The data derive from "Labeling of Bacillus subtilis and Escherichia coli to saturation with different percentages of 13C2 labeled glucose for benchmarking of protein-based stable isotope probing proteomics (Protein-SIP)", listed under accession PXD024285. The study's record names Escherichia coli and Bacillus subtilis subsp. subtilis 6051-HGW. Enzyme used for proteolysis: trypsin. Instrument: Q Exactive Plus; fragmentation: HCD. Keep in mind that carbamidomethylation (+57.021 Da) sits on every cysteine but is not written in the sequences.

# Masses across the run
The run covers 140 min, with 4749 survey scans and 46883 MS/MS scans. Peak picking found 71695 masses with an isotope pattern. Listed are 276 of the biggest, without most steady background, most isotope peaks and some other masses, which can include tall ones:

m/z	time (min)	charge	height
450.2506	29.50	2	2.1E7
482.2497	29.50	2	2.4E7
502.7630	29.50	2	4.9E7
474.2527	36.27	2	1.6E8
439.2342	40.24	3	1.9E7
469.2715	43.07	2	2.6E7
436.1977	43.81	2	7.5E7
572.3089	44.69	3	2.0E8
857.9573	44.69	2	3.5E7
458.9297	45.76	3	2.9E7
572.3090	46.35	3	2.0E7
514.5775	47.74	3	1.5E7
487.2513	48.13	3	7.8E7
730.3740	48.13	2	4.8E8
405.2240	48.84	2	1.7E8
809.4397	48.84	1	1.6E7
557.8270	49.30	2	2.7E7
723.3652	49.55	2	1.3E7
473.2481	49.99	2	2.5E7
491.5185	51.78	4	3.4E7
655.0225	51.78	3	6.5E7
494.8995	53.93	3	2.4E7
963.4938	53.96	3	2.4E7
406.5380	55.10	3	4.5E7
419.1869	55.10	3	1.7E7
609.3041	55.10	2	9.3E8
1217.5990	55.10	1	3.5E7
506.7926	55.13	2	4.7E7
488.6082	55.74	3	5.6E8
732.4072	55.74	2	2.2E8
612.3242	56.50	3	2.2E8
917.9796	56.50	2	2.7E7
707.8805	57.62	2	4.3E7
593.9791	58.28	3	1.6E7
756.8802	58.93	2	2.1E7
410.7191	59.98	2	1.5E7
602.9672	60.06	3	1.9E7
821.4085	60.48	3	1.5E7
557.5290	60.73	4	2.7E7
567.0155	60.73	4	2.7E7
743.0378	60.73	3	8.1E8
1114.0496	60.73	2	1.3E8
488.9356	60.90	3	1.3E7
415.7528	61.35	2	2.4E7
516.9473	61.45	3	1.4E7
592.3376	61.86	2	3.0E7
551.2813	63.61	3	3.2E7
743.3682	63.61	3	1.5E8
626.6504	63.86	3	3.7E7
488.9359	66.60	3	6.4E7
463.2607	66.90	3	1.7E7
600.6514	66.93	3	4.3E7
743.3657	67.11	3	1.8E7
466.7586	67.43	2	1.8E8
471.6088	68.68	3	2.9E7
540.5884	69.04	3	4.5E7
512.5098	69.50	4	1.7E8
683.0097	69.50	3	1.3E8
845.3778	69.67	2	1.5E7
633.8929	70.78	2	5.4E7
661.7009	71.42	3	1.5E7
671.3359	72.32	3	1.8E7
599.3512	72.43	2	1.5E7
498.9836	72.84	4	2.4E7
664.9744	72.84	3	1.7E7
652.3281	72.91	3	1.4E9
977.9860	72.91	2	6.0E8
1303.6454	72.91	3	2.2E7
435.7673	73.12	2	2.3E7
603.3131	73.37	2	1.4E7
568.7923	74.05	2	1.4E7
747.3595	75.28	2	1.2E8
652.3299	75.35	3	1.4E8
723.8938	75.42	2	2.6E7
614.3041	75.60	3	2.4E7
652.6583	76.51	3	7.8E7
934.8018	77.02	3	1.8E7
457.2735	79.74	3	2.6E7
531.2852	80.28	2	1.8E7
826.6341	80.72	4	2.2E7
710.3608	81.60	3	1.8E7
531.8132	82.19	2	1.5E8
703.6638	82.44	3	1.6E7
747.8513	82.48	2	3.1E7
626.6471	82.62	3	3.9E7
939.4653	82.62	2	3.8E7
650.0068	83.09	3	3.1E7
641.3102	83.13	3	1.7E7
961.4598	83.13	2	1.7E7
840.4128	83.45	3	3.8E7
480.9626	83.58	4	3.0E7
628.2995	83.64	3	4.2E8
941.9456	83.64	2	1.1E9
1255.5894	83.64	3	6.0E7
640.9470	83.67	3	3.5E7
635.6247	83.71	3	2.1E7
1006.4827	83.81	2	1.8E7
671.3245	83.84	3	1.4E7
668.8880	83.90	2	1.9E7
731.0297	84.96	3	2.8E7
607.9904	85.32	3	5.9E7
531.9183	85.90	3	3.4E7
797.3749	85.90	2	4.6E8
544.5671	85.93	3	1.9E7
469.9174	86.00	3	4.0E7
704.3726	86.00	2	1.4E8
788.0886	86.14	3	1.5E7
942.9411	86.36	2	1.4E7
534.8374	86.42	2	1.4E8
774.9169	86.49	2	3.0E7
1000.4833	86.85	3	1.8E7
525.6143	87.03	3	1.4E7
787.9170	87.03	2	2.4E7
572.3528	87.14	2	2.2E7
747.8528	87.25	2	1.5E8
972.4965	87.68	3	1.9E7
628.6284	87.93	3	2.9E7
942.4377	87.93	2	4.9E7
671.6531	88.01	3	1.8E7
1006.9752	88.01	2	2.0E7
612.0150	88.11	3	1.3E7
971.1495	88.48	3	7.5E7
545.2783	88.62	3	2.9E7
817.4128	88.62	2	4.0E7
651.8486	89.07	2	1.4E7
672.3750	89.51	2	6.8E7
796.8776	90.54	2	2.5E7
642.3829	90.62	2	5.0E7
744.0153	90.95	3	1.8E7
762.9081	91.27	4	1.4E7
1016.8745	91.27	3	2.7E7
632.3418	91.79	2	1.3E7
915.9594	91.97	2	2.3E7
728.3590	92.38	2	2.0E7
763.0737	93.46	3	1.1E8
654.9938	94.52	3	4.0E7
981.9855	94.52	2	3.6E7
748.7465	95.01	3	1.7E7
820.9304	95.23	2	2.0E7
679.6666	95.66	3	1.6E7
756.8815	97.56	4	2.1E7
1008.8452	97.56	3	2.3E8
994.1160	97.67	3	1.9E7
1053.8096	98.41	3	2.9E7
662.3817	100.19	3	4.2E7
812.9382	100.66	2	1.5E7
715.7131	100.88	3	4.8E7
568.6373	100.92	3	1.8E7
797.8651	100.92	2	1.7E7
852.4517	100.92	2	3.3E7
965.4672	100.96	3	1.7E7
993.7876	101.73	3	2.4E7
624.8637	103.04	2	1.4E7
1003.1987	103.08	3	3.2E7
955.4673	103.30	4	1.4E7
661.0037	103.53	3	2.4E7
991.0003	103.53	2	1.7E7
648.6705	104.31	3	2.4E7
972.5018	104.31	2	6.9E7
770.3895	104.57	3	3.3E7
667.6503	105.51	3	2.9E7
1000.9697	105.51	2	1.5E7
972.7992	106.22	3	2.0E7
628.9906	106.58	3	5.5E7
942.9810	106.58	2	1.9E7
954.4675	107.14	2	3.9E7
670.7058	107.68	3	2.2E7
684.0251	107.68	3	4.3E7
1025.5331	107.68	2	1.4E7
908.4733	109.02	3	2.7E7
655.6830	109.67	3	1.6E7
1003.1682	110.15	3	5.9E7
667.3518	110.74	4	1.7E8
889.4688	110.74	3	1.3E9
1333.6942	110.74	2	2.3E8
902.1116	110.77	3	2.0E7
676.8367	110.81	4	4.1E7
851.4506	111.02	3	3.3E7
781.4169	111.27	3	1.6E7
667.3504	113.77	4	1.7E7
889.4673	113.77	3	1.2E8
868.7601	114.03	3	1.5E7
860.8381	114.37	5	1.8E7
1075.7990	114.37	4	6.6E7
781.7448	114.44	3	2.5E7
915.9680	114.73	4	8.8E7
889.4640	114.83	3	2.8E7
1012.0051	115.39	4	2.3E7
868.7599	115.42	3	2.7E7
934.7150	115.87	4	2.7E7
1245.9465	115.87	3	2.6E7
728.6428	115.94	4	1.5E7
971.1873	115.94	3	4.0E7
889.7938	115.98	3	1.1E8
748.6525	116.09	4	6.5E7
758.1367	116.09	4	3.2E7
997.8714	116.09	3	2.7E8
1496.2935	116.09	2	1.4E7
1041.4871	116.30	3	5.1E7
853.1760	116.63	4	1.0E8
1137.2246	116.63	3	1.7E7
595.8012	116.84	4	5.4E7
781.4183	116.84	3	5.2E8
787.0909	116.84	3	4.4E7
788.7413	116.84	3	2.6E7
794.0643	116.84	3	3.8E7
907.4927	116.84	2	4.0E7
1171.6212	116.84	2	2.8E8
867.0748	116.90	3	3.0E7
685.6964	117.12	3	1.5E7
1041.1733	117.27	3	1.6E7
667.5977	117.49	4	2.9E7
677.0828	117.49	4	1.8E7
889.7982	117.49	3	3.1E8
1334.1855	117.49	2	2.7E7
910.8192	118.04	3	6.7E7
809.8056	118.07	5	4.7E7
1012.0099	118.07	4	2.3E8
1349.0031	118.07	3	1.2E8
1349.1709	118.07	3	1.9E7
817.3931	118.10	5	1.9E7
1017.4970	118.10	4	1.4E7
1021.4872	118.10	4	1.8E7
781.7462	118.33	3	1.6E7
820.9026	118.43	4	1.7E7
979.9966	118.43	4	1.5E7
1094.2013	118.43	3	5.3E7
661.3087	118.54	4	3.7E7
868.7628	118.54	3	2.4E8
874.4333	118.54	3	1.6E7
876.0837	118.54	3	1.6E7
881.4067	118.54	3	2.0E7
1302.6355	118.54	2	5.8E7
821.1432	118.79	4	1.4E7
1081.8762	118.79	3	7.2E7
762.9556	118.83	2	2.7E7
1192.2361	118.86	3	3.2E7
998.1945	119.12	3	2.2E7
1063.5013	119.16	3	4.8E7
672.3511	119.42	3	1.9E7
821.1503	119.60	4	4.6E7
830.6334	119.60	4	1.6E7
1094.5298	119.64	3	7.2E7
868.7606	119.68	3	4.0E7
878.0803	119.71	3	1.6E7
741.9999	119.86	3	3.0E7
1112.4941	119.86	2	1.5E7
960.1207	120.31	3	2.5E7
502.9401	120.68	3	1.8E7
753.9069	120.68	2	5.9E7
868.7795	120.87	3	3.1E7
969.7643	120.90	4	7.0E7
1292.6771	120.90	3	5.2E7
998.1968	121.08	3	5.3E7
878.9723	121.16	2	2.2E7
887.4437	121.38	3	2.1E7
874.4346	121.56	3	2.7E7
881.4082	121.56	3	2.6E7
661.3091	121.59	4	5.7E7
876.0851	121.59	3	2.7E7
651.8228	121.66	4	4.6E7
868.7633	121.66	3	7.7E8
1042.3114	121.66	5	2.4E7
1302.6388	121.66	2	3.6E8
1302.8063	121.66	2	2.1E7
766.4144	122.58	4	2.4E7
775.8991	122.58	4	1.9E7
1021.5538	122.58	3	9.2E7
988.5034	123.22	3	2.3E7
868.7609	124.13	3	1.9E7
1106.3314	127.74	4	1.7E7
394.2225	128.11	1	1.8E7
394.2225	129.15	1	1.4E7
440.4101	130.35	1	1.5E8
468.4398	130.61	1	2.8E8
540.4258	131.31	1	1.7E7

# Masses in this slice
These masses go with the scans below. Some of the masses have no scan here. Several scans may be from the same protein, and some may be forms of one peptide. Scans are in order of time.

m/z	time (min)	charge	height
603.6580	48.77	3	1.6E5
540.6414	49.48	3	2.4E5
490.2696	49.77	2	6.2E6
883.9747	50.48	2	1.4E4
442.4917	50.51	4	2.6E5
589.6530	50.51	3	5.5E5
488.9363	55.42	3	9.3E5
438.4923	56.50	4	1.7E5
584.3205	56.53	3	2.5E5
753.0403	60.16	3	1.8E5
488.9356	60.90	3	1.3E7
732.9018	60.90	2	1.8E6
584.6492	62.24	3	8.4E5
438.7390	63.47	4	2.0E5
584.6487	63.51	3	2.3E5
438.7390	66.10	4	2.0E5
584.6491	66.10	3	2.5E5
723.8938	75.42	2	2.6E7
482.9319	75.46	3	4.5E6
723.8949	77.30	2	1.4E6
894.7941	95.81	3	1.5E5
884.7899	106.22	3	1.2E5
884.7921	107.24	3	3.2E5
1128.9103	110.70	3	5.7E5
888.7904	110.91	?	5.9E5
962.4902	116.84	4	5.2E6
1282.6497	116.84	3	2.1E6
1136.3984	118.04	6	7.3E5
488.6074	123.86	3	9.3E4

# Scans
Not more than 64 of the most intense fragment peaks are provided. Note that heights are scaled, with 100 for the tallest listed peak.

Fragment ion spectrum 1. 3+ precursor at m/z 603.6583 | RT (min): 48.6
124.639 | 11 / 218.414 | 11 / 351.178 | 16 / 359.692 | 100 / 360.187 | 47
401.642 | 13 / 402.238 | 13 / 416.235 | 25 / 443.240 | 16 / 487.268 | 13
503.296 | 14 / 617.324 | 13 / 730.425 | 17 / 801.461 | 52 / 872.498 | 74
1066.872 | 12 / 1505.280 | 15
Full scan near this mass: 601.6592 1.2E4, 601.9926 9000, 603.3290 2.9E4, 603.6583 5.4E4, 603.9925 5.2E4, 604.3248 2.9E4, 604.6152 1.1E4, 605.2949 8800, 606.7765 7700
Peak labels:
| m/z | ion |
|---|---|
| 503.30 | y4 |
| 730.43 | y6 |
| 801.46 | y7 |
| 872.50 | y8 |
Sequence: [Acetyl]-M[Oxidation]RINHNIAALNTLNR (probable)
From: Flagellin (hag, P02968)

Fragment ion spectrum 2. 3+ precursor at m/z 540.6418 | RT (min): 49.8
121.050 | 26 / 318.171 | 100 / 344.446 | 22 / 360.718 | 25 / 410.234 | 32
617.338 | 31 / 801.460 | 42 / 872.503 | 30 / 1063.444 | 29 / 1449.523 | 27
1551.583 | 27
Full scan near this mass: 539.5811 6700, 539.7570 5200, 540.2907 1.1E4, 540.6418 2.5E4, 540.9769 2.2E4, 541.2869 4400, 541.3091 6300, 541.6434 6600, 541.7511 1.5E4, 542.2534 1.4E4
Peak labels:
| m/z | ion |
|---|---|
| 617.34 | y5 |
| 801.46 | y7 |
| 872.50 | y8 |
| 318.17 | b5++ |
| 410.23 | b7++ |
Sequence: RINHNIAALNTLNR (probable)
From: Flagellin (hag, P02968)

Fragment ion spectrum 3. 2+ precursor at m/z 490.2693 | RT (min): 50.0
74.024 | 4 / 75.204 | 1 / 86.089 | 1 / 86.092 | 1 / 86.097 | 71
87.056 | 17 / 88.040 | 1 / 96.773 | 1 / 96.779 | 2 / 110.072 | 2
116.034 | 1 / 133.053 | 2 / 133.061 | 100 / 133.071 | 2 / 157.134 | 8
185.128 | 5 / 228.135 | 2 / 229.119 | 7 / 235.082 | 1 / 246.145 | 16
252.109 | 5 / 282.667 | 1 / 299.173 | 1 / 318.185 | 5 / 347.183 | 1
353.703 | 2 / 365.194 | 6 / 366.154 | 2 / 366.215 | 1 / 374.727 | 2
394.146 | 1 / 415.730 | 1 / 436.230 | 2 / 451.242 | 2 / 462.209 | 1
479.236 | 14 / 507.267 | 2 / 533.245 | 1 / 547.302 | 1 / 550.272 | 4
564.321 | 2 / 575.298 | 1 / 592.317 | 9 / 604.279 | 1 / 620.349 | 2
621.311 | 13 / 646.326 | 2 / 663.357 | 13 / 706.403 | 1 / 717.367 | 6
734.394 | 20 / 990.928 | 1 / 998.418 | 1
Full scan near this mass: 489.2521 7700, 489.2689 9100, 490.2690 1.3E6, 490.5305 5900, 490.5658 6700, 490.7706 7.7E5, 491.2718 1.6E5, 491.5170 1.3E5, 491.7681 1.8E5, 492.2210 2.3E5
Peak labels:
| m/z | ion |
|---|---|
| 133.06 | y1 |
| 246.15 | y2 |
| 228.14 | b2 |
| 365.19 | b3 |
| 479.24 | b4 |
| 592.32 | b5 |
| 663.36 | b6 |
| 734.39 | b7 |
| 116.03 | y1-NH3 |
| 229.12 | y2-NH3 |
| 299.17 | y3-H2O |
| 347.18 | b3-H2O |
| 462.21 | b4-NH3 |
| 575.30 | b5-NH3 |
| 646.33 | b6-NH3 |
| 717.37 | b7-NH3 |
| 415.73 | b8-NH3++ |
| 451.24 | a4 |
| 564.32 | a5 |
| 706.40 | a7 |
| 157.13 | internal IA-CO |
| 185.13 | internal IA |
| 252.11 | internal NH |
| 366.15 | internal NHN |
| 436.23 | internal HNIA |
| 86.10 | imm L/I |
| 87.06 | imm N |
| 110.07 | imm H |
Sequence: INHNIAALN (secure)
From: Flagellin (hag, P02968)

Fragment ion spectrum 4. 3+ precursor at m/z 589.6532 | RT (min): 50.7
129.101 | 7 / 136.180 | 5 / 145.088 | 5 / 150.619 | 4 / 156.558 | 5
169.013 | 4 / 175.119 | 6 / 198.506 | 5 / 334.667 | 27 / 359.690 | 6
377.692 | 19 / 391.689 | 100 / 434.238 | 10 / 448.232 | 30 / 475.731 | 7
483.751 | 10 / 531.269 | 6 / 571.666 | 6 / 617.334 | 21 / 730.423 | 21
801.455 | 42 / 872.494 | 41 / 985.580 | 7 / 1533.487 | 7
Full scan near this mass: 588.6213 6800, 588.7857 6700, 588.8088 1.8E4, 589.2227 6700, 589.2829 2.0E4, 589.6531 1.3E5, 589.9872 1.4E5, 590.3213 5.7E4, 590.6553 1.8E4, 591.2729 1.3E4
Relative to scan 1, this peptide measures about 42.02 Da lighter. Recurring here: that scan's y6, y7 and y8.
Peak labels:
| m/z | ion |
|---|---|
| 175.12 | y1 |
| 617.33 | y5 |
| 730.42 | y6 |
| 801.46 | y7 |
| 872.49 | y8 |
| 985.58 | y9 |
| 531.27 | b4 |
| 334.67 | b5++ |
| 391.69 | b6++ |
| 448.23 | b7++ |
| 483.75 | b8++ |
Sequence: M[Oxidation]RINHNIAALNTLNR (secure)
From: Flagellin (hag, P02968)

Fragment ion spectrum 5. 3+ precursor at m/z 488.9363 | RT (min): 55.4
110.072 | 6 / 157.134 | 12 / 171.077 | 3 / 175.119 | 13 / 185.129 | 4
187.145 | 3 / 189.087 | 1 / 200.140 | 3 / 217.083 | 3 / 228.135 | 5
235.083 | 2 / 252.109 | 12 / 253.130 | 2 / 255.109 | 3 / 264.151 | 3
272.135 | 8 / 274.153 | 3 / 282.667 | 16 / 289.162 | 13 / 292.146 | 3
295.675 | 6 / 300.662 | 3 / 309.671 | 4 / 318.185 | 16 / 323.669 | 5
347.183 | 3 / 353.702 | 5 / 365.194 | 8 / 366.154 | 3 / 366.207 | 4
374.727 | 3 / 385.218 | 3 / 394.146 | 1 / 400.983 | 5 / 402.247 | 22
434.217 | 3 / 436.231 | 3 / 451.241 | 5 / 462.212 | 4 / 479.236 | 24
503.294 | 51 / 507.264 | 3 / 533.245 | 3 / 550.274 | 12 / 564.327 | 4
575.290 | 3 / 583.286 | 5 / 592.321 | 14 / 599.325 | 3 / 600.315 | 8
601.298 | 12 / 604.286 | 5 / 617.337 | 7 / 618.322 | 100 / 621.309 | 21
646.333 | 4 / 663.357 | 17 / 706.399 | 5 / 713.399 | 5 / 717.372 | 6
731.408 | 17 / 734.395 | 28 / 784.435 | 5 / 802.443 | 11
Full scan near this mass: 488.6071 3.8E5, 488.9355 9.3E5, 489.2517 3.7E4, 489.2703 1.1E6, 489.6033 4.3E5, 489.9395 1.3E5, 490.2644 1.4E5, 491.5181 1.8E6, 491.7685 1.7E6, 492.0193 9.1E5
Relative to scan 3, the neutral mass is about 485.26 Da heavier. Shared peaks include scan 3's b2, b3, b4, b5, b6 and b7. Moved by the same mass: scan 3's y1 to 618.32 (y5 here), y2 to 731.41 (y6 here).
Peak labels:
| m/z | ion |
|---|---|
| 175.12 | y1 |
| 289.16 | y2 |
| 402.25 | y3 |
| 503.29 | y4 |
| 618.32 | y5 |
| 731.41 | y6 |
| 366.21 | y6++ |
| 802.44 | y7 |
| 228.14 | b2 |
| 365.19 | b3 |
| 479.24 | b4 |
| 592.32 | b5 |
| 663.36 | b6 |
| 734.40 | b7 |
| 272.14 | y2-NH3 |
| 385.22 | y3-NH3 |
| 600.32 | y5-H2O |
| 601.30 | y5-NH3 |
| 300.66 | y5-H2O++ |
| 713.40 | y6-H2O |
| 784.44 | y7-H2O |
| 347.18 | b3-H2O |
| 462.21 | b4-NH3 |
| 575.29 | b5-NH3 |
| 646.33 | b6-NH3 |
| 323.67 | b6-NH3++ |
| 717.37 | b7-NH3 |
| 200.14 | a2 |
| 451.24 | a4 |
| 564.33 | a5 |
| 706.40 | a7 |
| 157.13 | internal IA-CO |
| 185.13 | internal IA |
| 189.09 | internal N[Deamidated]T-CO |
| 217.08 | internal N[Deamidated]T |
| 252.11 | internal NH |
| 366.15 | internal NHN |
| 436.23 | internal HNIA |
| 110.07 | imm H |
Sequence: INHNIAALN[Deamidated]TLNR (secure)
From: Flagellin (hag, P02968)

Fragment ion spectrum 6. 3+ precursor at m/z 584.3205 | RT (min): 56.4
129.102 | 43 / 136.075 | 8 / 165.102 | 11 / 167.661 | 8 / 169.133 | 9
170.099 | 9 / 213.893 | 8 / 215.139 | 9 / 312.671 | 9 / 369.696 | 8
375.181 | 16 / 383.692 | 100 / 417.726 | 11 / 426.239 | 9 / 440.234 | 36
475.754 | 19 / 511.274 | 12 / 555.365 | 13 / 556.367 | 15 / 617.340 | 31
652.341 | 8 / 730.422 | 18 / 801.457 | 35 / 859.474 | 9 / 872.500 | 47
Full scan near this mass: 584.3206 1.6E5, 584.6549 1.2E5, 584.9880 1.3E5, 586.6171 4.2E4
Relative to scan 4, the neutral mass is about 16.00 Da lighter. Recurring here: scan 4's y5, y6, y7 and y8. Moved by the same mass, divided by the ion's charge: scan 4's b6++ to 383.69, b7++ to 440.23, b8++ to 475.75.
Peak labels:
| m/z | ion |
|---|---|
| 617.34 | y5 |
| 730.42 | y6 |
| 801.46 | y7 |
| 872.50 | y8 |
| 652.34 | b5 |
| 383.69 | b6++ |
| 440.23 | b7++ |
| 475.75 | b8++ |
| 511.27 | b9++ |
| 375.18 | b6-NH3++ |
| 215.14 | internal TL |
Sequence: MRINHNIAALNTLNR (probable)
From: Flagellin (hag, P02968)

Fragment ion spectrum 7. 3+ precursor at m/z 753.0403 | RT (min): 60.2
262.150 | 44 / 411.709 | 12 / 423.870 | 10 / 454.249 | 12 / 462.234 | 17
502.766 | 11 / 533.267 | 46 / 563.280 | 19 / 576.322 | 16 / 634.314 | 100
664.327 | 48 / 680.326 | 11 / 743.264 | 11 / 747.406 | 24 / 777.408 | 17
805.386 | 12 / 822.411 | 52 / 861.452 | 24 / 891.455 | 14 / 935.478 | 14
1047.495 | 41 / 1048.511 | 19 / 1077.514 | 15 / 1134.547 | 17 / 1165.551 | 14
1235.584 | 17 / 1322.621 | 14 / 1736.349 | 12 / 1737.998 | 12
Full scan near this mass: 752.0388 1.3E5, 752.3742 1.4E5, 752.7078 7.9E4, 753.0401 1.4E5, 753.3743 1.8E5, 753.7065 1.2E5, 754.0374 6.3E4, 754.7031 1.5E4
Peak labels:
| m/z | ion |
|---|---|
| 262.15 | y2 |
| 462.23 | y4 |
| 533.27 | y5 |
| 634.31 | y6 |
| 747.41 | y7 |
| 861.45 | y8 |
| 1077.51 | y10 |
| 1235.58 | y12 |
| 1322.62 | y13 |
| 822.41 | b7 |
| 411.71 | b7++ |
| 576.32 | b5-H2O |
| 805.39 | b7-NH3 |
| 502.77 | b9-H2O++ |
Sequence: LEHTINNLSASSENLTAAESR (secure)
From: a variant or close relative of Flagellin (hag, P02968)

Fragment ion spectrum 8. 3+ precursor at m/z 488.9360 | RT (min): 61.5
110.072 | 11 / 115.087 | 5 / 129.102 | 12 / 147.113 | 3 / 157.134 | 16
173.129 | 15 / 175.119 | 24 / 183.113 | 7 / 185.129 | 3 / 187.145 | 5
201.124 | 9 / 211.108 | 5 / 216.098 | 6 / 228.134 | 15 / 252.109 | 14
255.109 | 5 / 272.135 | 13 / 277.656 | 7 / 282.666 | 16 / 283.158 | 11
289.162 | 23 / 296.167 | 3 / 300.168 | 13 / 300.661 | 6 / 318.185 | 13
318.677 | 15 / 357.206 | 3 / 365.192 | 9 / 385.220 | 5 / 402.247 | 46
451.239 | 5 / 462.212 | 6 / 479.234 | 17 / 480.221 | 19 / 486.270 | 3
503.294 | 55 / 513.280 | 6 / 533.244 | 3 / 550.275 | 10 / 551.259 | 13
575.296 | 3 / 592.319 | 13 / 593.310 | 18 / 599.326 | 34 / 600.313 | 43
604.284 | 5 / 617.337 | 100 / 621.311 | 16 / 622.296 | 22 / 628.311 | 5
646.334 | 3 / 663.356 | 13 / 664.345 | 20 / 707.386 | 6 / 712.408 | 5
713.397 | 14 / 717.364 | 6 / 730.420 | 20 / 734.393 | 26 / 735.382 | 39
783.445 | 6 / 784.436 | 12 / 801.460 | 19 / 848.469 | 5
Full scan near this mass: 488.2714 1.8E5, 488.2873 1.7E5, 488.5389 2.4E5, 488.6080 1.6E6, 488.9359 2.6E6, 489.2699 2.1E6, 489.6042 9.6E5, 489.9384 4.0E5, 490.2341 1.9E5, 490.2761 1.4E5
Same precursor as scan 5, but 6 min later. A modification may sit on another residue here, which would move the fragments between the two sites. Shared peaks include that scan's b2, b3, y1, y2, y3 and y4.
Peak labels:
| m/z | ion |
|---|---|
| 175.12 | y1 |
| 289.16 | y2 |
| 402.25 | y3 |
| 503.29 | y4 |
| 617.34 | y5 |
| 730.42 | y6 |
| 801.46 | y7 |
| 451.24 | y12+++ |
| 228.13 | b2 |
| 365.19 | b3 |
| 480.22 | b4 |
| 593.31 | b5 |
| 664.35 | b6 |
| 735.38 | b7 |
| 848.47 | b8 |
| 272.14 | y2-NH3 |
| 385.22 | y3-NH3 |
| 486.27 | y4-NH3 |
| 599.33 | y5-H2O |
| 600.31 | y5-NH3 |
| 300.17 | y5-H2O++ |
| 300.66 | y5-NH3++ |
| 712.41 | y6-H2O |
| 713.40 | y6-NH3 |
| 357.21 | y6-NH3++ |
| 783.45 | y7-H2O |
| 784.44 | y7-NH3 |
| 211.11 | b2-NH3 |
| 462.21 | b4-H2O |
| 575.30 | b5-H2O |
| 646.33 | b6-H2O |
| 717.36 | b7-H2O |
| 707.39 | a7 |
| 157.13 | internal IA-CO |
| 185.13 | internal IA |
| 216.10 | internal NT |
| 252.11 | internal NH |
| 110.07 | imm H |
Sequence: INHN[Deamidated]IAALNTLNR (probable)
From: Flagellin (hag, P02968)

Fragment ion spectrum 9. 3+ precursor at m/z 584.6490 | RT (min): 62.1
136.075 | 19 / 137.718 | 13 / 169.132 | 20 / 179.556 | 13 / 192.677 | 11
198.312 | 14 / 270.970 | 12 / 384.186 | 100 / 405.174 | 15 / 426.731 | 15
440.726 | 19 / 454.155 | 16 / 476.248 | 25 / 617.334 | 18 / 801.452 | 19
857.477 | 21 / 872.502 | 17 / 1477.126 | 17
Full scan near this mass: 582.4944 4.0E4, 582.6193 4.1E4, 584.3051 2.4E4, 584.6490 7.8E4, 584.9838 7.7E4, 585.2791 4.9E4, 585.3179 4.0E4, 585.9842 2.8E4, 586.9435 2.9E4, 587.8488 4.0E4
Compared with scan 6, the neutral mass is about 0.99 Da heavier. The peaks in common include scan 6's y5, y7 and y8. Moved by the same mass, divided by the ion's charge: that scan's b6++ to 384.19, b7++ to 440.73, b8++ to 476.25.
Peak labels:
| m/z | ion |
|---|---|
| 617.33 | y5 |
| 801.45 | y7 |
| 872.50 | y8 |
| 384.19 | b6++ |
| 440.73 | b7++ |
| 476.25 | b8++ |
Sequence: MRIN[Deamidated]HNIAALNTLNR (uncertain); or MRINHN[Deamidated]IAALNTLNR (outside chance)
Same sequence; the site is what is uncertain.
From: Flagellin (hag, P02968)

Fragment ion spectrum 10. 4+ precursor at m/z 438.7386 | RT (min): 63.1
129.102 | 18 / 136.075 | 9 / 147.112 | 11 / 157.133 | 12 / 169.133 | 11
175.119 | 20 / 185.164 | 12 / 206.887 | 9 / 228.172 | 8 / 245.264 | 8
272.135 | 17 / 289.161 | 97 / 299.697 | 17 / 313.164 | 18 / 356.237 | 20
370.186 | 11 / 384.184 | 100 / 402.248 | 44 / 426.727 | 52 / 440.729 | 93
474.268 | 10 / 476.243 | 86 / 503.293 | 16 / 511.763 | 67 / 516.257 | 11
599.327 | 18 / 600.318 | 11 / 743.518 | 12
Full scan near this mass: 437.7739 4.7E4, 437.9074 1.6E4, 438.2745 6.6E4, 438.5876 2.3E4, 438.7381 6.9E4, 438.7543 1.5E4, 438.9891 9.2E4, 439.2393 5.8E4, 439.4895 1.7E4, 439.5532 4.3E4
Against scan 6, the neutral mass is about 0.99 Da heavier. Shifted by that mass, divided by the ion's charge: that scan's b6++ to 384.18, b7++ to 440.73, b8++ to 476.24, b9++ to 511.76.
Peak labels:
| m/z | ion |
|---|---|
| 175.12 | y1 |
| 289.16 | y2 |
| 402.25 | y3 |
| 503.29 | y4 |
| 516.26 | b4 |
| 384.18 | b6++ |
| 440.73 | b7++ |
| 476.24 | b8++ |
| 511.76 | b9++ |
| 272.14 | y2-NH3 |
| 599.33 | y5-H2O |
Sequence: MRIN[Deamidated]HNIAALNTLNR (favoured); or MRINHN[Deamidated]IAALNTLNR (outside chance)
Same sequence; the site is what is uncertain.
From: Flagellin (hag, P02968)

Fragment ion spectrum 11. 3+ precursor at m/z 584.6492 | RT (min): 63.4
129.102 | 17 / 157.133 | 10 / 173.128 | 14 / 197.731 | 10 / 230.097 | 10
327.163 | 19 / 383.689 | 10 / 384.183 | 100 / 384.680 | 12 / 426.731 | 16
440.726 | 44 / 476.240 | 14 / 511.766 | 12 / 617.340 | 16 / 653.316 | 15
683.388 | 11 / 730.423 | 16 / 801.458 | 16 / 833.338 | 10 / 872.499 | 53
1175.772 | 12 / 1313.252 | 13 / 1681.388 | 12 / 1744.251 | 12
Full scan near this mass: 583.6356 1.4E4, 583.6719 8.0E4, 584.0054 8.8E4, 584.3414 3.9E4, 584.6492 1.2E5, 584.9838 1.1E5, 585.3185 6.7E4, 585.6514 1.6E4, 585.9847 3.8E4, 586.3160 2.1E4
Compared with scan 6, the neutral mass is about 0.99 Da heavier. Recurring here: scan 6's y5, y6, y7 and y8. Shifted by that mass, divided by the ion's charge: that scan's b5 to 653.32, b6++ to 384.18, b7++ to 440.73, b8++ to 476.24, b9++ to 511.77.
Peak labels:
| m/z | ion |
|---|---|
| 617.34 | y5 |
| 730.42 | y6 |
| 801.46 | y7 |
| 872.50 | y8 |
| 653.32 | b5 |
| 327.16 | b5++ |
| 384.18 | b6++ |
| 440.73 | b7++ |
| 476.24 | b8++ |
| 511.77 | b9++ |
Sequence: MRIN[Deamidated]HNIAALNTLNR (probable)
From: Flagellin (hag, P02968)

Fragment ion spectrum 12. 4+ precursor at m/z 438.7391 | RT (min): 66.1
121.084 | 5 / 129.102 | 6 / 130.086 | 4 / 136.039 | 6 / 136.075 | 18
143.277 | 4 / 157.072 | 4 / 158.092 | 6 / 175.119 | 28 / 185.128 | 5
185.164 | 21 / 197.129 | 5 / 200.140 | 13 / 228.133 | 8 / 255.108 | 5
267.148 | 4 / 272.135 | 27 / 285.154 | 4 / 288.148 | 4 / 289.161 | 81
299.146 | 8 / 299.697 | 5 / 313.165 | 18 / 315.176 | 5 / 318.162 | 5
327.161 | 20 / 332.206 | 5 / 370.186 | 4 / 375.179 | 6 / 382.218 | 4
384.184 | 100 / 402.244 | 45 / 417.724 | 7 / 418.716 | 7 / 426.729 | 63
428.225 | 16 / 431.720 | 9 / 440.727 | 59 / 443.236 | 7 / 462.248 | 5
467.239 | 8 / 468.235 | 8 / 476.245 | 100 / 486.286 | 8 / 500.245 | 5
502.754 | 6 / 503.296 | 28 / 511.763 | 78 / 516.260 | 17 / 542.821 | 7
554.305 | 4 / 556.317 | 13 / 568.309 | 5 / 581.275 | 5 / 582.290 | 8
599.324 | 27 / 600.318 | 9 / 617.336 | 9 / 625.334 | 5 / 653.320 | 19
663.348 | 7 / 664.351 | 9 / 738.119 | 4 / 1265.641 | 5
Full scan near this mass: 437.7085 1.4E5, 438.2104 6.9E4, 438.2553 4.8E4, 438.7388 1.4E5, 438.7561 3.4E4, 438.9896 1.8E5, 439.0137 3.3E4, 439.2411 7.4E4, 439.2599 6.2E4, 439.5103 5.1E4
The same neutral mass as scan 11, at another charge, but 3 min later. The peaks in common include scan 11's b5, b5++, b6++, b7++, b8++, b9++ and y5.
Peak labels:
| m/z | ion |
|---|---|
| 175.12 | y1 |
| 289.16 | y2 |
| 402.24 | y3 |
| 503.30 | y4 |
| 617.34 | y5 |
| 288.15 | b2 |
| 516.26 | b4 |
| 653.32 | b5 |
| 327.16 | b5++ |
| 384.18 | b6++ |
| 440.73 | b7++ |
| 476.25 | b8++ |
| 511.76 | b9++ |
| 568.31 | b10++ |
| 625.33 | b11++ |
| 158.09 | y1-NH3 |
| 272.14 | y2-NH3 |
| 599.32 | y5-H2O |
| 318.16 | b5-H2O++ |
| 375.18 | b6-H2O++ |
| 431.72 | b7-H2O++ |
| 467.24 | b8-H2O++ |
| 502.75 | b9-H2O++ |
| 185.13 | internal IA |
| 200.14 | internal NI-CO |
| 228.13 | internal NI |
Sequence: MRIN[Deamidated]HNIAALNTLNR (probable)
From: Flagellin (hag, P02968)

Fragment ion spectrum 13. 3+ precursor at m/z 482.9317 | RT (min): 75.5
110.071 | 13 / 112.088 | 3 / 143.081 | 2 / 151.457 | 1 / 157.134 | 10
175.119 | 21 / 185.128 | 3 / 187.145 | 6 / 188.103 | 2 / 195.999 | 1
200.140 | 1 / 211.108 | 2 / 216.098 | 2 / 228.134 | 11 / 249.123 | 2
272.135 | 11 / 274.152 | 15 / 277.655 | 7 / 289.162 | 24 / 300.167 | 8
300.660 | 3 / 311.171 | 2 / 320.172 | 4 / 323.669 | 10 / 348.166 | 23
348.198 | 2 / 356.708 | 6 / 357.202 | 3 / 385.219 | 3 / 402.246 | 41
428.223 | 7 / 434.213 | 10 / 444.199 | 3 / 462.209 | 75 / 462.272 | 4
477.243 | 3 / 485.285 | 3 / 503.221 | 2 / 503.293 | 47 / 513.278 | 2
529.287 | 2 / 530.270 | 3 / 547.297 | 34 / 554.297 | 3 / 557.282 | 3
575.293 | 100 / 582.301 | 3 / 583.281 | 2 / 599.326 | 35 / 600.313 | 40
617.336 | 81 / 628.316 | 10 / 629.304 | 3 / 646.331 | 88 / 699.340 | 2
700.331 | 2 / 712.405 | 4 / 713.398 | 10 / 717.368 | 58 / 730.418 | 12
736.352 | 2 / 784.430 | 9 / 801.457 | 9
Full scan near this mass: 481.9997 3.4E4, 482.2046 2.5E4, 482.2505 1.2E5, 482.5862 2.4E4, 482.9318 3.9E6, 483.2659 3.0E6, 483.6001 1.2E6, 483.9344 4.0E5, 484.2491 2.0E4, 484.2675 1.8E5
Relative to scan 8, the neutral mass is about 18.01 Da lighter. The peaks in common include scan 8's y1, y2, y3, y4, y5, y6 and y7. Shifted by that mass: that scan's b4 to 462.21, b5 to 575.29, b6 to 646.33, b7 to 717.37.
Peak labels:
| m/z | ion |
|---|---|
| 175.12 | y1 |
| 289.16 | y2 |
| 402.25 | y3 |
| 503.29 | y4 |
| 617.34 | y5 |
| 730.42 | y6 |
| 801.46 | y7 |
| 211.11 | b2 |
| 348.17 | b3 |
| 462.21 | b4 |
| 575.29 | b5 |
| 646.33 | b6 |
| 323.67 | b6++ |
| 717.37 | b7 |
| 272.14 | y2-NH3 |
| 385.22 | y3-NH3 |
| 485.29 | y4-H2O |
| 599.33 | y5-H2O |
| 600.31 | y5-NH3 |
| 300.17 | y5-H2O++ |
| 300.66 | y5-NH3++ |
| 712.41 | y6-H2O |
| 713.40 | y6-NH3 |
| 356.71 | y6-H2O++ |
| 357.20 | y6-NH3++ |
| 784.43 | y7-NH3 |
| 444.20 | b4-H2O |
| 557.28 | b5-H2O |
| 628.32 | b6-H2O |
| 629.30 | b6-NH3 |
| 320.17 | a3 |
| 434.21 | a4 |
| 547.30 | a5 |
| 143.08 | internal AA |
| 157.13 | internal IA-CO |
| 185.13 | internal IA |
| 188.10 | internal NT-CO |
| 200.14 | internal NI-CO |
| 216.10 | internal NT |
| 228.13 | internal NI |
| 110.07 | imm H |
| 112.09 | imm R-NH3 |
Sequence: IN[Ammonia-loss]HNIAALNTLNR (uncertain); or INHN[Ammonia-loss]IAALNTLNR (outside chance)
Same sequence; the site is what is uncertain.
From: Flagellin (hag, P02968), if the peptide is right

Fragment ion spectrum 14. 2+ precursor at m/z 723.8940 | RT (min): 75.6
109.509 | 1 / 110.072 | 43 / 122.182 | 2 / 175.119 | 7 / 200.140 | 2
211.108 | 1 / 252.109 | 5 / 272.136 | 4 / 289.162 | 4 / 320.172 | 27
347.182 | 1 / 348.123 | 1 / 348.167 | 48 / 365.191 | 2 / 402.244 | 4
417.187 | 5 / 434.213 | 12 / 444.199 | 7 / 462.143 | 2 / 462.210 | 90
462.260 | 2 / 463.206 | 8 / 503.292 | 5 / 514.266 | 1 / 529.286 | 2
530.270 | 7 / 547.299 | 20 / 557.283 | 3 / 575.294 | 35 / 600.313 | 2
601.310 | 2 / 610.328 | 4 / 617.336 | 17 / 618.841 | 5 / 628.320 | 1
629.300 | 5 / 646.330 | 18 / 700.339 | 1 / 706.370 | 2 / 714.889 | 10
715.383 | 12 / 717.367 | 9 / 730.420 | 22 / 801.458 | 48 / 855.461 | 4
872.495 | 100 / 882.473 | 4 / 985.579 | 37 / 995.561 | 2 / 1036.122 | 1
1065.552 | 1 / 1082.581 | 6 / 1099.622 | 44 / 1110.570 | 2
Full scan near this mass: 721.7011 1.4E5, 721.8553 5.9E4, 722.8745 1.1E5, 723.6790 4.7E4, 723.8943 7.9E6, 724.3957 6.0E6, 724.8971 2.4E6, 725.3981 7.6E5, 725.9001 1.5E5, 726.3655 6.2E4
Compared with scan 8, the neutral mass is about 18.01 Da lighter. The peaks in common include scan 8's y1, y2, y3, y4, y5, y6 and y7. Shifted by that mass: scan 8's b4 to 462.21, b5 to 575.29, b6 to 646.33, b7 to 717.37.
Peak labels:
| m/z | ion |
|---|---|
| 175.12 | y1 |
| 289.16 | y2 |
| 402.24 | y3 |
| 503.29 | y4 |
| 617.34 | y5 |
| 730.42 | y6 |
| 801.46 | y7 |
| 872.50 | y8 |
| 985.58 | y9 |
| 1099.62 | y10 |
| 618.84 | y11++ |
| 211.11 | b2 |
| 348.17 | b3 |
| 462.21 | b4 |
| 575.29 | b5 |
| 646.33 | b6 |
| 717.37 | b7 |
| 272.14 | y2-NH3 |
| 600.31 | y5-NH3 |
| 855.46 | y8-NH3 |
| 610.33 | y11-NH3++ |
| 444.20 | b4-H2O |
| 557.28 | b5-H2O |
| 628.32 | b6-H2O |
| 629.30 | b6-NH3 |
| 700.34 | b7-NH3 |
| 514.27 | b10-H2O++ |
| 320.17 | a3 |
| 434.21 | a4 |
| 547.30 | a5 |
| 714.89 | precursor-H2O++ |
| 715.38 | precursor-NH3++ |
| 252.11 | internal HN |
| 365.19 | internal HNI |
| 110.07 | imm H |
Sequence: IN[Ammonia-loss]HNIAALNTLNR (favoured)
From: Flagellin (hag, P02968), if the peptide is right

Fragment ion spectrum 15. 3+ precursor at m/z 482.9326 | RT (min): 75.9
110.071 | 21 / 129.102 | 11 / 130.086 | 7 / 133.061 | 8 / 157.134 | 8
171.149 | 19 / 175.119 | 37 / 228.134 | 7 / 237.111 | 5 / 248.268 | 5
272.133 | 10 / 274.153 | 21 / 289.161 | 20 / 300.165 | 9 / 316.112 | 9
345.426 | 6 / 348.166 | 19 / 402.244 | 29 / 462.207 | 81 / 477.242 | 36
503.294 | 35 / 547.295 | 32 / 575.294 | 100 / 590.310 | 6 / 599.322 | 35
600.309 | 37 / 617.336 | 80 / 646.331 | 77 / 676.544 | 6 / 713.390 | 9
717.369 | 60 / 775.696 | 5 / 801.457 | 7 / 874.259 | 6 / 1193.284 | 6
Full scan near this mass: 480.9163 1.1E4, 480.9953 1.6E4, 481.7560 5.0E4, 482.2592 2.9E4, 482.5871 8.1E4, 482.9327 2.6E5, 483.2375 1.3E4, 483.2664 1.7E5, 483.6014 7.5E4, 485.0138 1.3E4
Peak labels:
| m/z | ion |
|---|---|
| 175.12 | y1 |
| 289.16 | y2 |
| 402.24 | y3 |
| 503.29 | y4 |
| 617.34 | y5 |
| 801.46 | y7 |
| 348.17 | b3 |
| 462.21 | b4 |
| 575.29 | b5 |
| 646.33 | b6 |
| 717.37 | b7 |
| 272.13 | y2-NH3 |
| 599.32 | y5-H2O |
| 600.31 | y5-NH3 |
| 300.17 | y5-H2O++ |
| 713.39 | y6-NH3 |
| 547.30 | a5 |
| 228.13 | internal NI |
| 110.07 | imm H |
Sequence: IN[Ammonia-loss]HNIAALNTLNR (uncertain); or INHN[Ammonia-loss]IAALNTLNR (outside chance)
Same sequence; the site is what is uncertain.
From: Flagellin (hag, P02968), if the peptide is right

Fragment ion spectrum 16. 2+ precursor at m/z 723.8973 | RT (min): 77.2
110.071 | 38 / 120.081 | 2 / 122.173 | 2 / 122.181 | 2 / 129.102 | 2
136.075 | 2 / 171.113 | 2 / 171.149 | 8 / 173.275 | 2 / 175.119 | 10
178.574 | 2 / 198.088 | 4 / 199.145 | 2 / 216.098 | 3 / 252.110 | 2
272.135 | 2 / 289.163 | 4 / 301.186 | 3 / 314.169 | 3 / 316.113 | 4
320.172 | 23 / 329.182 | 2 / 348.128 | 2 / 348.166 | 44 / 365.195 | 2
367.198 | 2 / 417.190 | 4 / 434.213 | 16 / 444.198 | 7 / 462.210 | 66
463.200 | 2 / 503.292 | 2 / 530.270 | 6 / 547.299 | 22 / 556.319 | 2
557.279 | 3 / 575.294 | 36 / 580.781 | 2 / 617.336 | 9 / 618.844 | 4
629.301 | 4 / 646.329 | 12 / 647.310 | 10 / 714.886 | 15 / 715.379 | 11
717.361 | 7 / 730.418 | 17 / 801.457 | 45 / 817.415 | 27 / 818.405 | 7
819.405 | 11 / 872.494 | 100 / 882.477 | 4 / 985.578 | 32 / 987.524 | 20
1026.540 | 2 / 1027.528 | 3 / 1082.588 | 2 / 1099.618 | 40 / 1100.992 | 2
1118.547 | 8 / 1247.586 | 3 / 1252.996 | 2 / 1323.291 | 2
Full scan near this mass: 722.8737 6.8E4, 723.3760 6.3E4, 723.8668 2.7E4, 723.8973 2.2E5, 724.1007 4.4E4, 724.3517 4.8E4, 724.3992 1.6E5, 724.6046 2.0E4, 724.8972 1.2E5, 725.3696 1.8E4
Compared with scan 8, the neutral mass is about 18.01 Da lighter. The peaks in common include that scan's y1, y2, y4, y5, y6 and y7. Shifted by that mass: that scan's b4 to 462.21, b5 to 575.29, b6 to 646.33, b7 to 717.36.
Peak labels:
| m/z | ion |
|---|---|
| 175.12 | y1 |
| 289.16 | y2 |
| 503.29 | y4 |
| 617.34 | y5 |
| 730.42 | y6 |
| 801.46 | y7 |
| 872.49 | y8 |
| 985.58 | y9 |
| 1099.62 | y10 |
| 618.84 | y11++ |
| 348.17 | b3 |
| 462.21 | b4 |
| 575.29 | b5 |
| 646.33 | b6 |
| 717.36 | b7 |
| 272.14 | y2-NH3 |
| 1082.59 | y10-NH3 |
| 444.20 | b4-H2O |
| 557.28 | b5-H2O |
| 629.30 | b6-NH3 |
| 1027.53 | b10-H2O |
| 320.17 | a3 |
| 434.21 | a4 |
| 547.30 | a5 |
| 714.89 | precursor-H2O++ |
| 715.38 | precursor-NH3++ |
| 198.09 | internal NT-H2O |
| 216.10 | internal NT |
| 252.11 | internal HN |
| 329.18 | internal LNT |
| 365.20 | internal HNI |
| 110.07 | imm H |
Sequence: IN[Ammonia-loss]HNIAALNTLNR (favoured)
From: Flagellin (hag, P02968), if the peptide is right

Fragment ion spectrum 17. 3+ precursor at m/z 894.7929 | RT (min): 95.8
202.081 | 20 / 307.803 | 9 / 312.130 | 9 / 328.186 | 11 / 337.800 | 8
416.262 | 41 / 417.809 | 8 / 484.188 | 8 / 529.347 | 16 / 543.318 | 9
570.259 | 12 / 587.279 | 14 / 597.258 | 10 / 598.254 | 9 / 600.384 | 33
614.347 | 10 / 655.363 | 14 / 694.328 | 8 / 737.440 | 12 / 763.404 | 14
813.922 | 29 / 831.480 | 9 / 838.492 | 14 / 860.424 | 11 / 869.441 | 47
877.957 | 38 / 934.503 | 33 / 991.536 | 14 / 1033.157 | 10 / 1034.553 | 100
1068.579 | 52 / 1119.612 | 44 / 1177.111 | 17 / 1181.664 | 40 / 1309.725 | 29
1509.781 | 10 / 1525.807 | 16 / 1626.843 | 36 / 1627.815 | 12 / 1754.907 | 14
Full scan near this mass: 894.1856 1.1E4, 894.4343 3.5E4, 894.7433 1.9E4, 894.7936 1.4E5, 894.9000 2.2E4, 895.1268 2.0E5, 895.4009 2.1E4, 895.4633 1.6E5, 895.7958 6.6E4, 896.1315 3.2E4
Peak labels:
| m/z | ion |
|---|---|
| 416.26 | y3 |
| 529.35 | y4 |
| 1525.81 | y14 |
| 763.40 | y14++ |
| 1626.84 | y15 |
| 813.92 | y15++ |
| 1754.91 | y16 |
| 877.96 | y16++ |
| 934.50 | y17++ |
| 1034.55 | y19++ |
| 1119.61 | y21++ |
| 1177.11 | y22++ |
| 202.08 | b2 |
| 869.44 | y16-NH3++ |
| 312.13 | b3-H2O |
| 484.19 | b5-H2O |
| 597.26 | b6-H2O |
| 598.25 | b6-NH3 |
Sequence: NSQDGISLIQTAEGALTETHSILQR (probable)
From: a variant or close relative of Flagellin (hag, P02968)

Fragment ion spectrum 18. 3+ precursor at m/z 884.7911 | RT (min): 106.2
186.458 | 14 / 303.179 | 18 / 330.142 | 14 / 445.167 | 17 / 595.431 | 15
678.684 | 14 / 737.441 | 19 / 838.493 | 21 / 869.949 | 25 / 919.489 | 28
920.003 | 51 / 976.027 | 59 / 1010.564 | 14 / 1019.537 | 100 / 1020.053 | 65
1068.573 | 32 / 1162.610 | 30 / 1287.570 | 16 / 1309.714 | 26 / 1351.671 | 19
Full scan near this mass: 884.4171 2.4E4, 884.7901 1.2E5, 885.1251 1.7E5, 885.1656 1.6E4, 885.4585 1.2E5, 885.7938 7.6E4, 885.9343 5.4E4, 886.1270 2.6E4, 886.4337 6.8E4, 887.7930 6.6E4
Peak labels:
| m/z | ion |
|---|---|
| 303.18 | y2 |
| 737.44 | y6 |
| 838.49 | y7 |
| 919.49 | y17++ |
| 976.03 | y18++ |
| 1019.54 | y19++ |
| 330.14 | b3 |
| 445.17 | b4 |
| 1010.56 | y19-H2O++ |
Sequence: NSQDGISLIQTAEGALTDTHAILQR (probable)
From: a variant or close relative of Flagellin (hag, P02968)

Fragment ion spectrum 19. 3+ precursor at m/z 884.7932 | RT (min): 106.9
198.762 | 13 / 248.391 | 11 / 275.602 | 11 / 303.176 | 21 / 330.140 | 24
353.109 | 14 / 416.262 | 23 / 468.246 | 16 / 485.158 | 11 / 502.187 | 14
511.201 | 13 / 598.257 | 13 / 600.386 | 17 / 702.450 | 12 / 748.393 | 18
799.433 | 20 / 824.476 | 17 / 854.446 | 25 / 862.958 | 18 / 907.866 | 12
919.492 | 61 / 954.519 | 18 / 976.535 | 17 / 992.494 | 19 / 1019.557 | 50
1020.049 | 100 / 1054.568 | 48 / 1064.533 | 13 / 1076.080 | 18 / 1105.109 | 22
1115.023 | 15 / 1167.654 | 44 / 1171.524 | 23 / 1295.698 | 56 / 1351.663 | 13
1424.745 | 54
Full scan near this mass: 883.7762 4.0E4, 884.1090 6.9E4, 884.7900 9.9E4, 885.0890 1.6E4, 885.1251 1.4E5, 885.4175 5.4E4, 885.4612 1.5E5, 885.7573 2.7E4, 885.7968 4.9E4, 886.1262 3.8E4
The same precursor as scan 18. The peaks in common include that scan's b3, y2, y17++ and y19++.
Peak labels:
| m/z | ion |
|---|---|
| 303.18 | y2 |
| 416.26 | y3 |
| 600.39 | y5 |
| 1054.57 | y9 |
| 1167.65 | y10 |
| 1295.70 | y12 |
| 1424.75 | y13 |
| 748.39 | y14++ |
| 862.96 | y16++ |
| 919.49 | y17++ |
| 1019.56 | y19++ |
| 1076.08 | y20++ |
| 330.14 | b3 |
| 502.19 | b5 |
| 854.45 | y16-NH3++ |
| 485.16 | b5-NH3 |
| 598.26 | b6-NH3 |
Sequence: NSQDGISLIQTAEGALTDTHAILQR (secure)
From: a variant or close relative of Flagellin (hag, P02968)

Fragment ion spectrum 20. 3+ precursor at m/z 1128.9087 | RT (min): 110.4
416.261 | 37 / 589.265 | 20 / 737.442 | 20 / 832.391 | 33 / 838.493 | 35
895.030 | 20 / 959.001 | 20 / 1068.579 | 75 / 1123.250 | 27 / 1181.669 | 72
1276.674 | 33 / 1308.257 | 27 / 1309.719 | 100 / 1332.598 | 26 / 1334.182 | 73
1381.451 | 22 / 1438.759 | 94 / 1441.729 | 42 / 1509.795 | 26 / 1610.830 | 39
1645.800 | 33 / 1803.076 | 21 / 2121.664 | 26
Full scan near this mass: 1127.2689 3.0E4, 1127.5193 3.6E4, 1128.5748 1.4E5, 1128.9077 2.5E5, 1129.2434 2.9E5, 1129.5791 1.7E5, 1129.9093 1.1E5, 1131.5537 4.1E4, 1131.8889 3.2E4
Peak labels:
| m/z | ion |
|---|---|
| 416.26 | y3 |
| 737.44 | y6 |
| 838.49 | y7 |
| 1068.58 | y9 |
| 1181.67 | y10 |
| 1309.72 | y12 |
| 1438.76 | y13 |
| 1509.80 | y14 |
| 1610.83 | y15 |
| 1276.67 | y24++ |
| 1123.25 | precursor-NH3+++ |
Sequence: GLDM[Oxidation]ASKNSQDGISLIQTAEGALTETHAILQR (probable)
From: a variant or close relative of Flagellin (hag, P02968)

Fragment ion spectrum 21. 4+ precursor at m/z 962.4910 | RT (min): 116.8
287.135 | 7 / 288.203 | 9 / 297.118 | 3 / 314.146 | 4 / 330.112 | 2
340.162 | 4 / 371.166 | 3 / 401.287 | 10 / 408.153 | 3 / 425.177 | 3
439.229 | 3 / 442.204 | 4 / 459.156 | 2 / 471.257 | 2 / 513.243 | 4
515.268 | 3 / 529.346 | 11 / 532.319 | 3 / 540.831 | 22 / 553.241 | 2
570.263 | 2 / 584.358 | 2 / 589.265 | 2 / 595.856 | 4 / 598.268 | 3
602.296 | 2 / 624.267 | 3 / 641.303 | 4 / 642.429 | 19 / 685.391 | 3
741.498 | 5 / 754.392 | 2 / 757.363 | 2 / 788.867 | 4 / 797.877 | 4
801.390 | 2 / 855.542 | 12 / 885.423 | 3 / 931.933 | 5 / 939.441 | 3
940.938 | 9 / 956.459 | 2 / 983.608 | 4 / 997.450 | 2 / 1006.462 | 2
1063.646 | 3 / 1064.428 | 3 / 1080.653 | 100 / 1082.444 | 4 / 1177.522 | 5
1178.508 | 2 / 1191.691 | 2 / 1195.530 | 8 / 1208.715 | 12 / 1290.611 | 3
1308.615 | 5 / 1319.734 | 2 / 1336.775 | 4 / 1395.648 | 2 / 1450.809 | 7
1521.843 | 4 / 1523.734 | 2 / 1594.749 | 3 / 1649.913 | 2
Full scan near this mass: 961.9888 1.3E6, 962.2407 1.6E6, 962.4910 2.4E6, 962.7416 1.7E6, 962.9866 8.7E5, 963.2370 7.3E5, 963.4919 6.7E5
Peak labels:
| m/z | ion |
|---|---|
| 288.20 | y2 |
| 401.29 | y3 |
| 529.35 | y4 |
| 642.43 | y5 |
| 741.50 | y6 |
| 855.54 | y7 |
| 983.61 | y8 |
| 1080.65 | y9 |
| 540.83 | y9++ |
| 1208.72 | y10 |
| 1336.78 | y11 |
| 1450.81 | y12 |
| 1521.84 | y13 |
| 1649.91 | y14 |
| 532.32 | y9-NH3++ |
| 1191.69 | y10-NH3 |
| 1319.73 | y11-NH3 |
| 330.11 | b3-H2O |
| 287.14 | internal SQA |
| 314.15 | internal QAN |
| 340.16 | internal PQN |
| 371.17 | internal NQQ |
| 439.23 | internal PQNV |
| 442.20 | internal QANQ |
Sequence: EMSDFTKNNILSQASQAM[Oxidation]LAQANQQPQNVLQLLR via the M+1 peak (uncertain); or EM[Oxidation]SDFTKNNILSQASQAMLAQANQQPQNVLQLLR via the M+1 peak (uncertain)
Same sequence; the site is what is uncertain.
From: a variant or close relative of Flagellin (hag, P02968)

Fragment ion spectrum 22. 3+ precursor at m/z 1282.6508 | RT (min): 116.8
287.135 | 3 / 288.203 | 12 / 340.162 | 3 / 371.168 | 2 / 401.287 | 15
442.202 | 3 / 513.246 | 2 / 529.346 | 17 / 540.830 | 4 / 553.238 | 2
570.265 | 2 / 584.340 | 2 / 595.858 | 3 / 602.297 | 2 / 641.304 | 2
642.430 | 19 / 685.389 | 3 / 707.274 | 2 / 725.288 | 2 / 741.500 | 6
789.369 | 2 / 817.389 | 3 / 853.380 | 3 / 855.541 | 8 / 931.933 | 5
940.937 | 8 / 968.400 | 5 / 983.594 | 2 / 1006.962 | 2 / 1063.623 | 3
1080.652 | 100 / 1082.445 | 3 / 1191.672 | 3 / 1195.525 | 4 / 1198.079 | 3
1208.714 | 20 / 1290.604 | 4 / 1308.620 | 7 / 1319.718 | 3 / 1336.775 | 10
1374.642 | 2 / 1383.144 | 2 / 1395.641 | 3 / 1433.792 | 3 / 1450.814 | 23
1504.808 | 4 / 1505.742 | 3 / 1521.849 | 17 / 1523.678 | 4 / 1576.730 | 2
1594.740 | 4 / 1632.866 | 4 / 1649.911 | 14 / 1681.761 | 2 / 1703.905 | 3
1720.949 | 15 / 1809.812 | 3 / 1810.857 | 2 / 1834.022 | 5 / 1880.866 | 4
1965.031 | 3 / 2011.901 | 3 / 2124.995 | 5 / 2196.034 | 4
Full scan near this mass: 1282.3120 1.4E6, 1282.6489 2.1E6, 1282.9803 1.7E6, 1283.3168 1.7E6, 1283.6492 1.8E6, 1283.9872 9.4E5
Peak labels:
| m/z | ion |
|---|---|
| 288.20 | y2 |
| 401.29 | y3 |
| 529.35 | y4 |
| 642.43 | y5 |
| 741.50 | y6 |
| 855.54 | y7 |
| 983.59 | y8 |
| 1080.65 | y9 |
| 540.83 | y9++ |
| 1208.71 | y10 |
| 1336.78 | y11 |
| 1450.81 | y12 |
| 1521.85 | y13 |
| 1649.91 | y14 |
| 1720.95 | y15 |
| 1834.02 | y16 |
| 1006.96 | b18++ |
| 1063.62 | y9-NH3 |
| 1433.79 | y12-NH3 |
| 1703.91 | y15-NH3 |
| 789.37 | b14-H2O++ |
| 1374.64 | b25-H2O++ |
| 287.14 | internal SQA |
| 340.16 | internal PQN |
| 371.17 | internal NQQ |
| 442.20 | internal QANQ |
Sequence: EM[Oxidation]SDFTKNNILSQASQAMLAQANQQPQNVLQLLR (favoured); or EMSDFTKNNILSQASQAM[Oxidation]LAQANQQPQNVLQLLR (outside chance)
Same sequence; the site is what is uncertain.
From: a variant or close relative of Flagellin (hag, P02968)

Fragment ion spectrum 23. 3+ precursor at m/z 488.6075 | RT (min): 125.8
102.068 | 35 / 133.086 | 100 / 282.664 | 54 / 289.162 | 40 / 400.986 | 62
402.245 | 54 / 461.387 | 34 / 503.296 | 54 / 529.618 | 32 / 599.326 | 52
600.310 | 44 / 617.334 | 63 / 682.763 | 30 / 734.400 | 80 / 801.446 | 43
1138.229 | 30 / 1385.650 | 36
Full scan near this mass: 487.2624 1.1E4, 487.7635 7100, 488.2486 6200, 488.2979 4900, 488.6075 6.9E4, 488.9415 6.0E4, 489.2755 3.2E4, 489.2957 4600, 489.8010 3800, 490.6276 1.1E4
Relative to scan 8, the neutral mass is about 0.99 Da lighter. Shared peaks include scan 8's y2, y3, y4, y5 and y7. Shifted by that mass: that scan's b7 to 734.40.
Peak labels:
| m/z | ion |
|---|---|
| 289.16 | y2 |
| 402.25 | y3 |
| 503.30 | y4 |
| 617.33 | y5 |
| 801.45 | y7 |
| 734.40 | b7 |
| 599.33 | y5-H2O |
| 600.31 | y5-NH3 |
Sequence: INHNIAALNTLNR (secure)
From: Flagellin (hag, P02968)

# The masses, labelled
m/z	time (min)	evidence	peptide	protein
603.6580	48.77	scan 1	[Acetyl]-M[Oxidation]RINHNIAALNTLNR	hag
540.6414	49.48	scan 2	RINHNIAALNTLNR	hag
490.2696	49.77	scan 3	INHNIAALN	hag
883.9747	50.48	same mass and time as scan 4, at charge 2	M[Oxidation]RINHNIAALNTLNR	hag
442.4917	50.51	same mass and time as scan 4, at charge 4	M[Oxidation]RINHNIAALNTLNR	hag
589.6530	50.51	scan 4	M[Oxidation]RINHNIAALNTLNR	hag
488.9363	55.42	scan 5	INHNIAALN[Deamidated]TLNR	hag
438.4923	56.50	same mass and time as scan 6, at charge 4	MRINHNIAALNTLNR	hag
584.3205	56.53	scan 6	MRINHNIAALNTLNR	hag
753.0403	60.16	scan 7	LEHTINNLSASSENLTAAESR	a variant or close relative of hag
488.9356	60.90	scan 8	INHN[Deamidated]IAALNTLNR	hag
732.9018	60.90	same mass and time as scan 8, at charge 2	INHN[Deamidated]IAALNTLNR	hag
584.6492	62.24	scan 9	MRIN[Deamidated]HNIAALNTLNR (site uncertain)	hag
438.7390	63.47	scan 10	MRIN[Deamidated]HNIAALNTLNR (site uncertain)	hag
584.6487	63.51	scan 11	MRIN[Deamidated]HNIAALNTLNR	hag
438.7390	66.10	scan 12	MRIN[Deamidated]HNIAALNTLNR	hag
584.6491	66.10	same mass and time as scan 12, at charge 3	MRIN[Deamidated]HNIAALNTLNR	hag
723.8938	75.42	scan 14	IN[Ammonia-loss]HNIAALNTLNR (uncertain)	hag, if the peptide is right
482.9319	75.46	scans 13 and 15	IN[Ammonia-loss]HNIAALNTLNR (uncertain)	hag, if the peptide is right
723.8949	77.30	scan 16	IN[Ammonia-loss]HNIAALNTLNR (uncertain)	hag, if the peptide is right
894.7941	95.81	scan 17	NSQDGISLIQTAEGALTETHSILQR	a variant or close relative of hag
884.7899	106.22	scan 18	NSQDGISLIQTAEGALTDTHAILQR	a variant or close relative of hag
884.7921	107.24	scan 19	NSQDGISLIQTAEGALTDTHAILQR	a variant or close relative of hag
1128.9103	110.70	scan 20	GLDM[Oxidation]ASKNSQDGISLIQTAEGALTETHAILQR	a variant or close relative of hag
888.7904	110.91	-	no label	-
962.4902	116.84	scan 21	EMSDFTKNNILSQASQAM[Oxidation]LAQANQQPQNVLQLLR via the M+1 peak (site uncertain)	a variant or close relative of hag
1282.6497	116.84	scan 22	EM[Oxidation]SDFTKNNILSQASQAMLAQANQQPQNVLQLLR (site uncertain)	a variant or close relative of hag
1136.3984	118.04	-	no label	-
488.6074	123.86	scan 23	INHNIAALNTLNR	hag

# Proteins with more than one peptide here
- Scans 1, 2, 3, 4, 5, 6, 7, 8, 9, 10, 11, 12, 17, 18, 19, 20, 21, 22 and 23: 9 peptides of Flagellin (hag, P02968) or of its close relatives. Scans 13, 14, 15 and 16 may belong here too.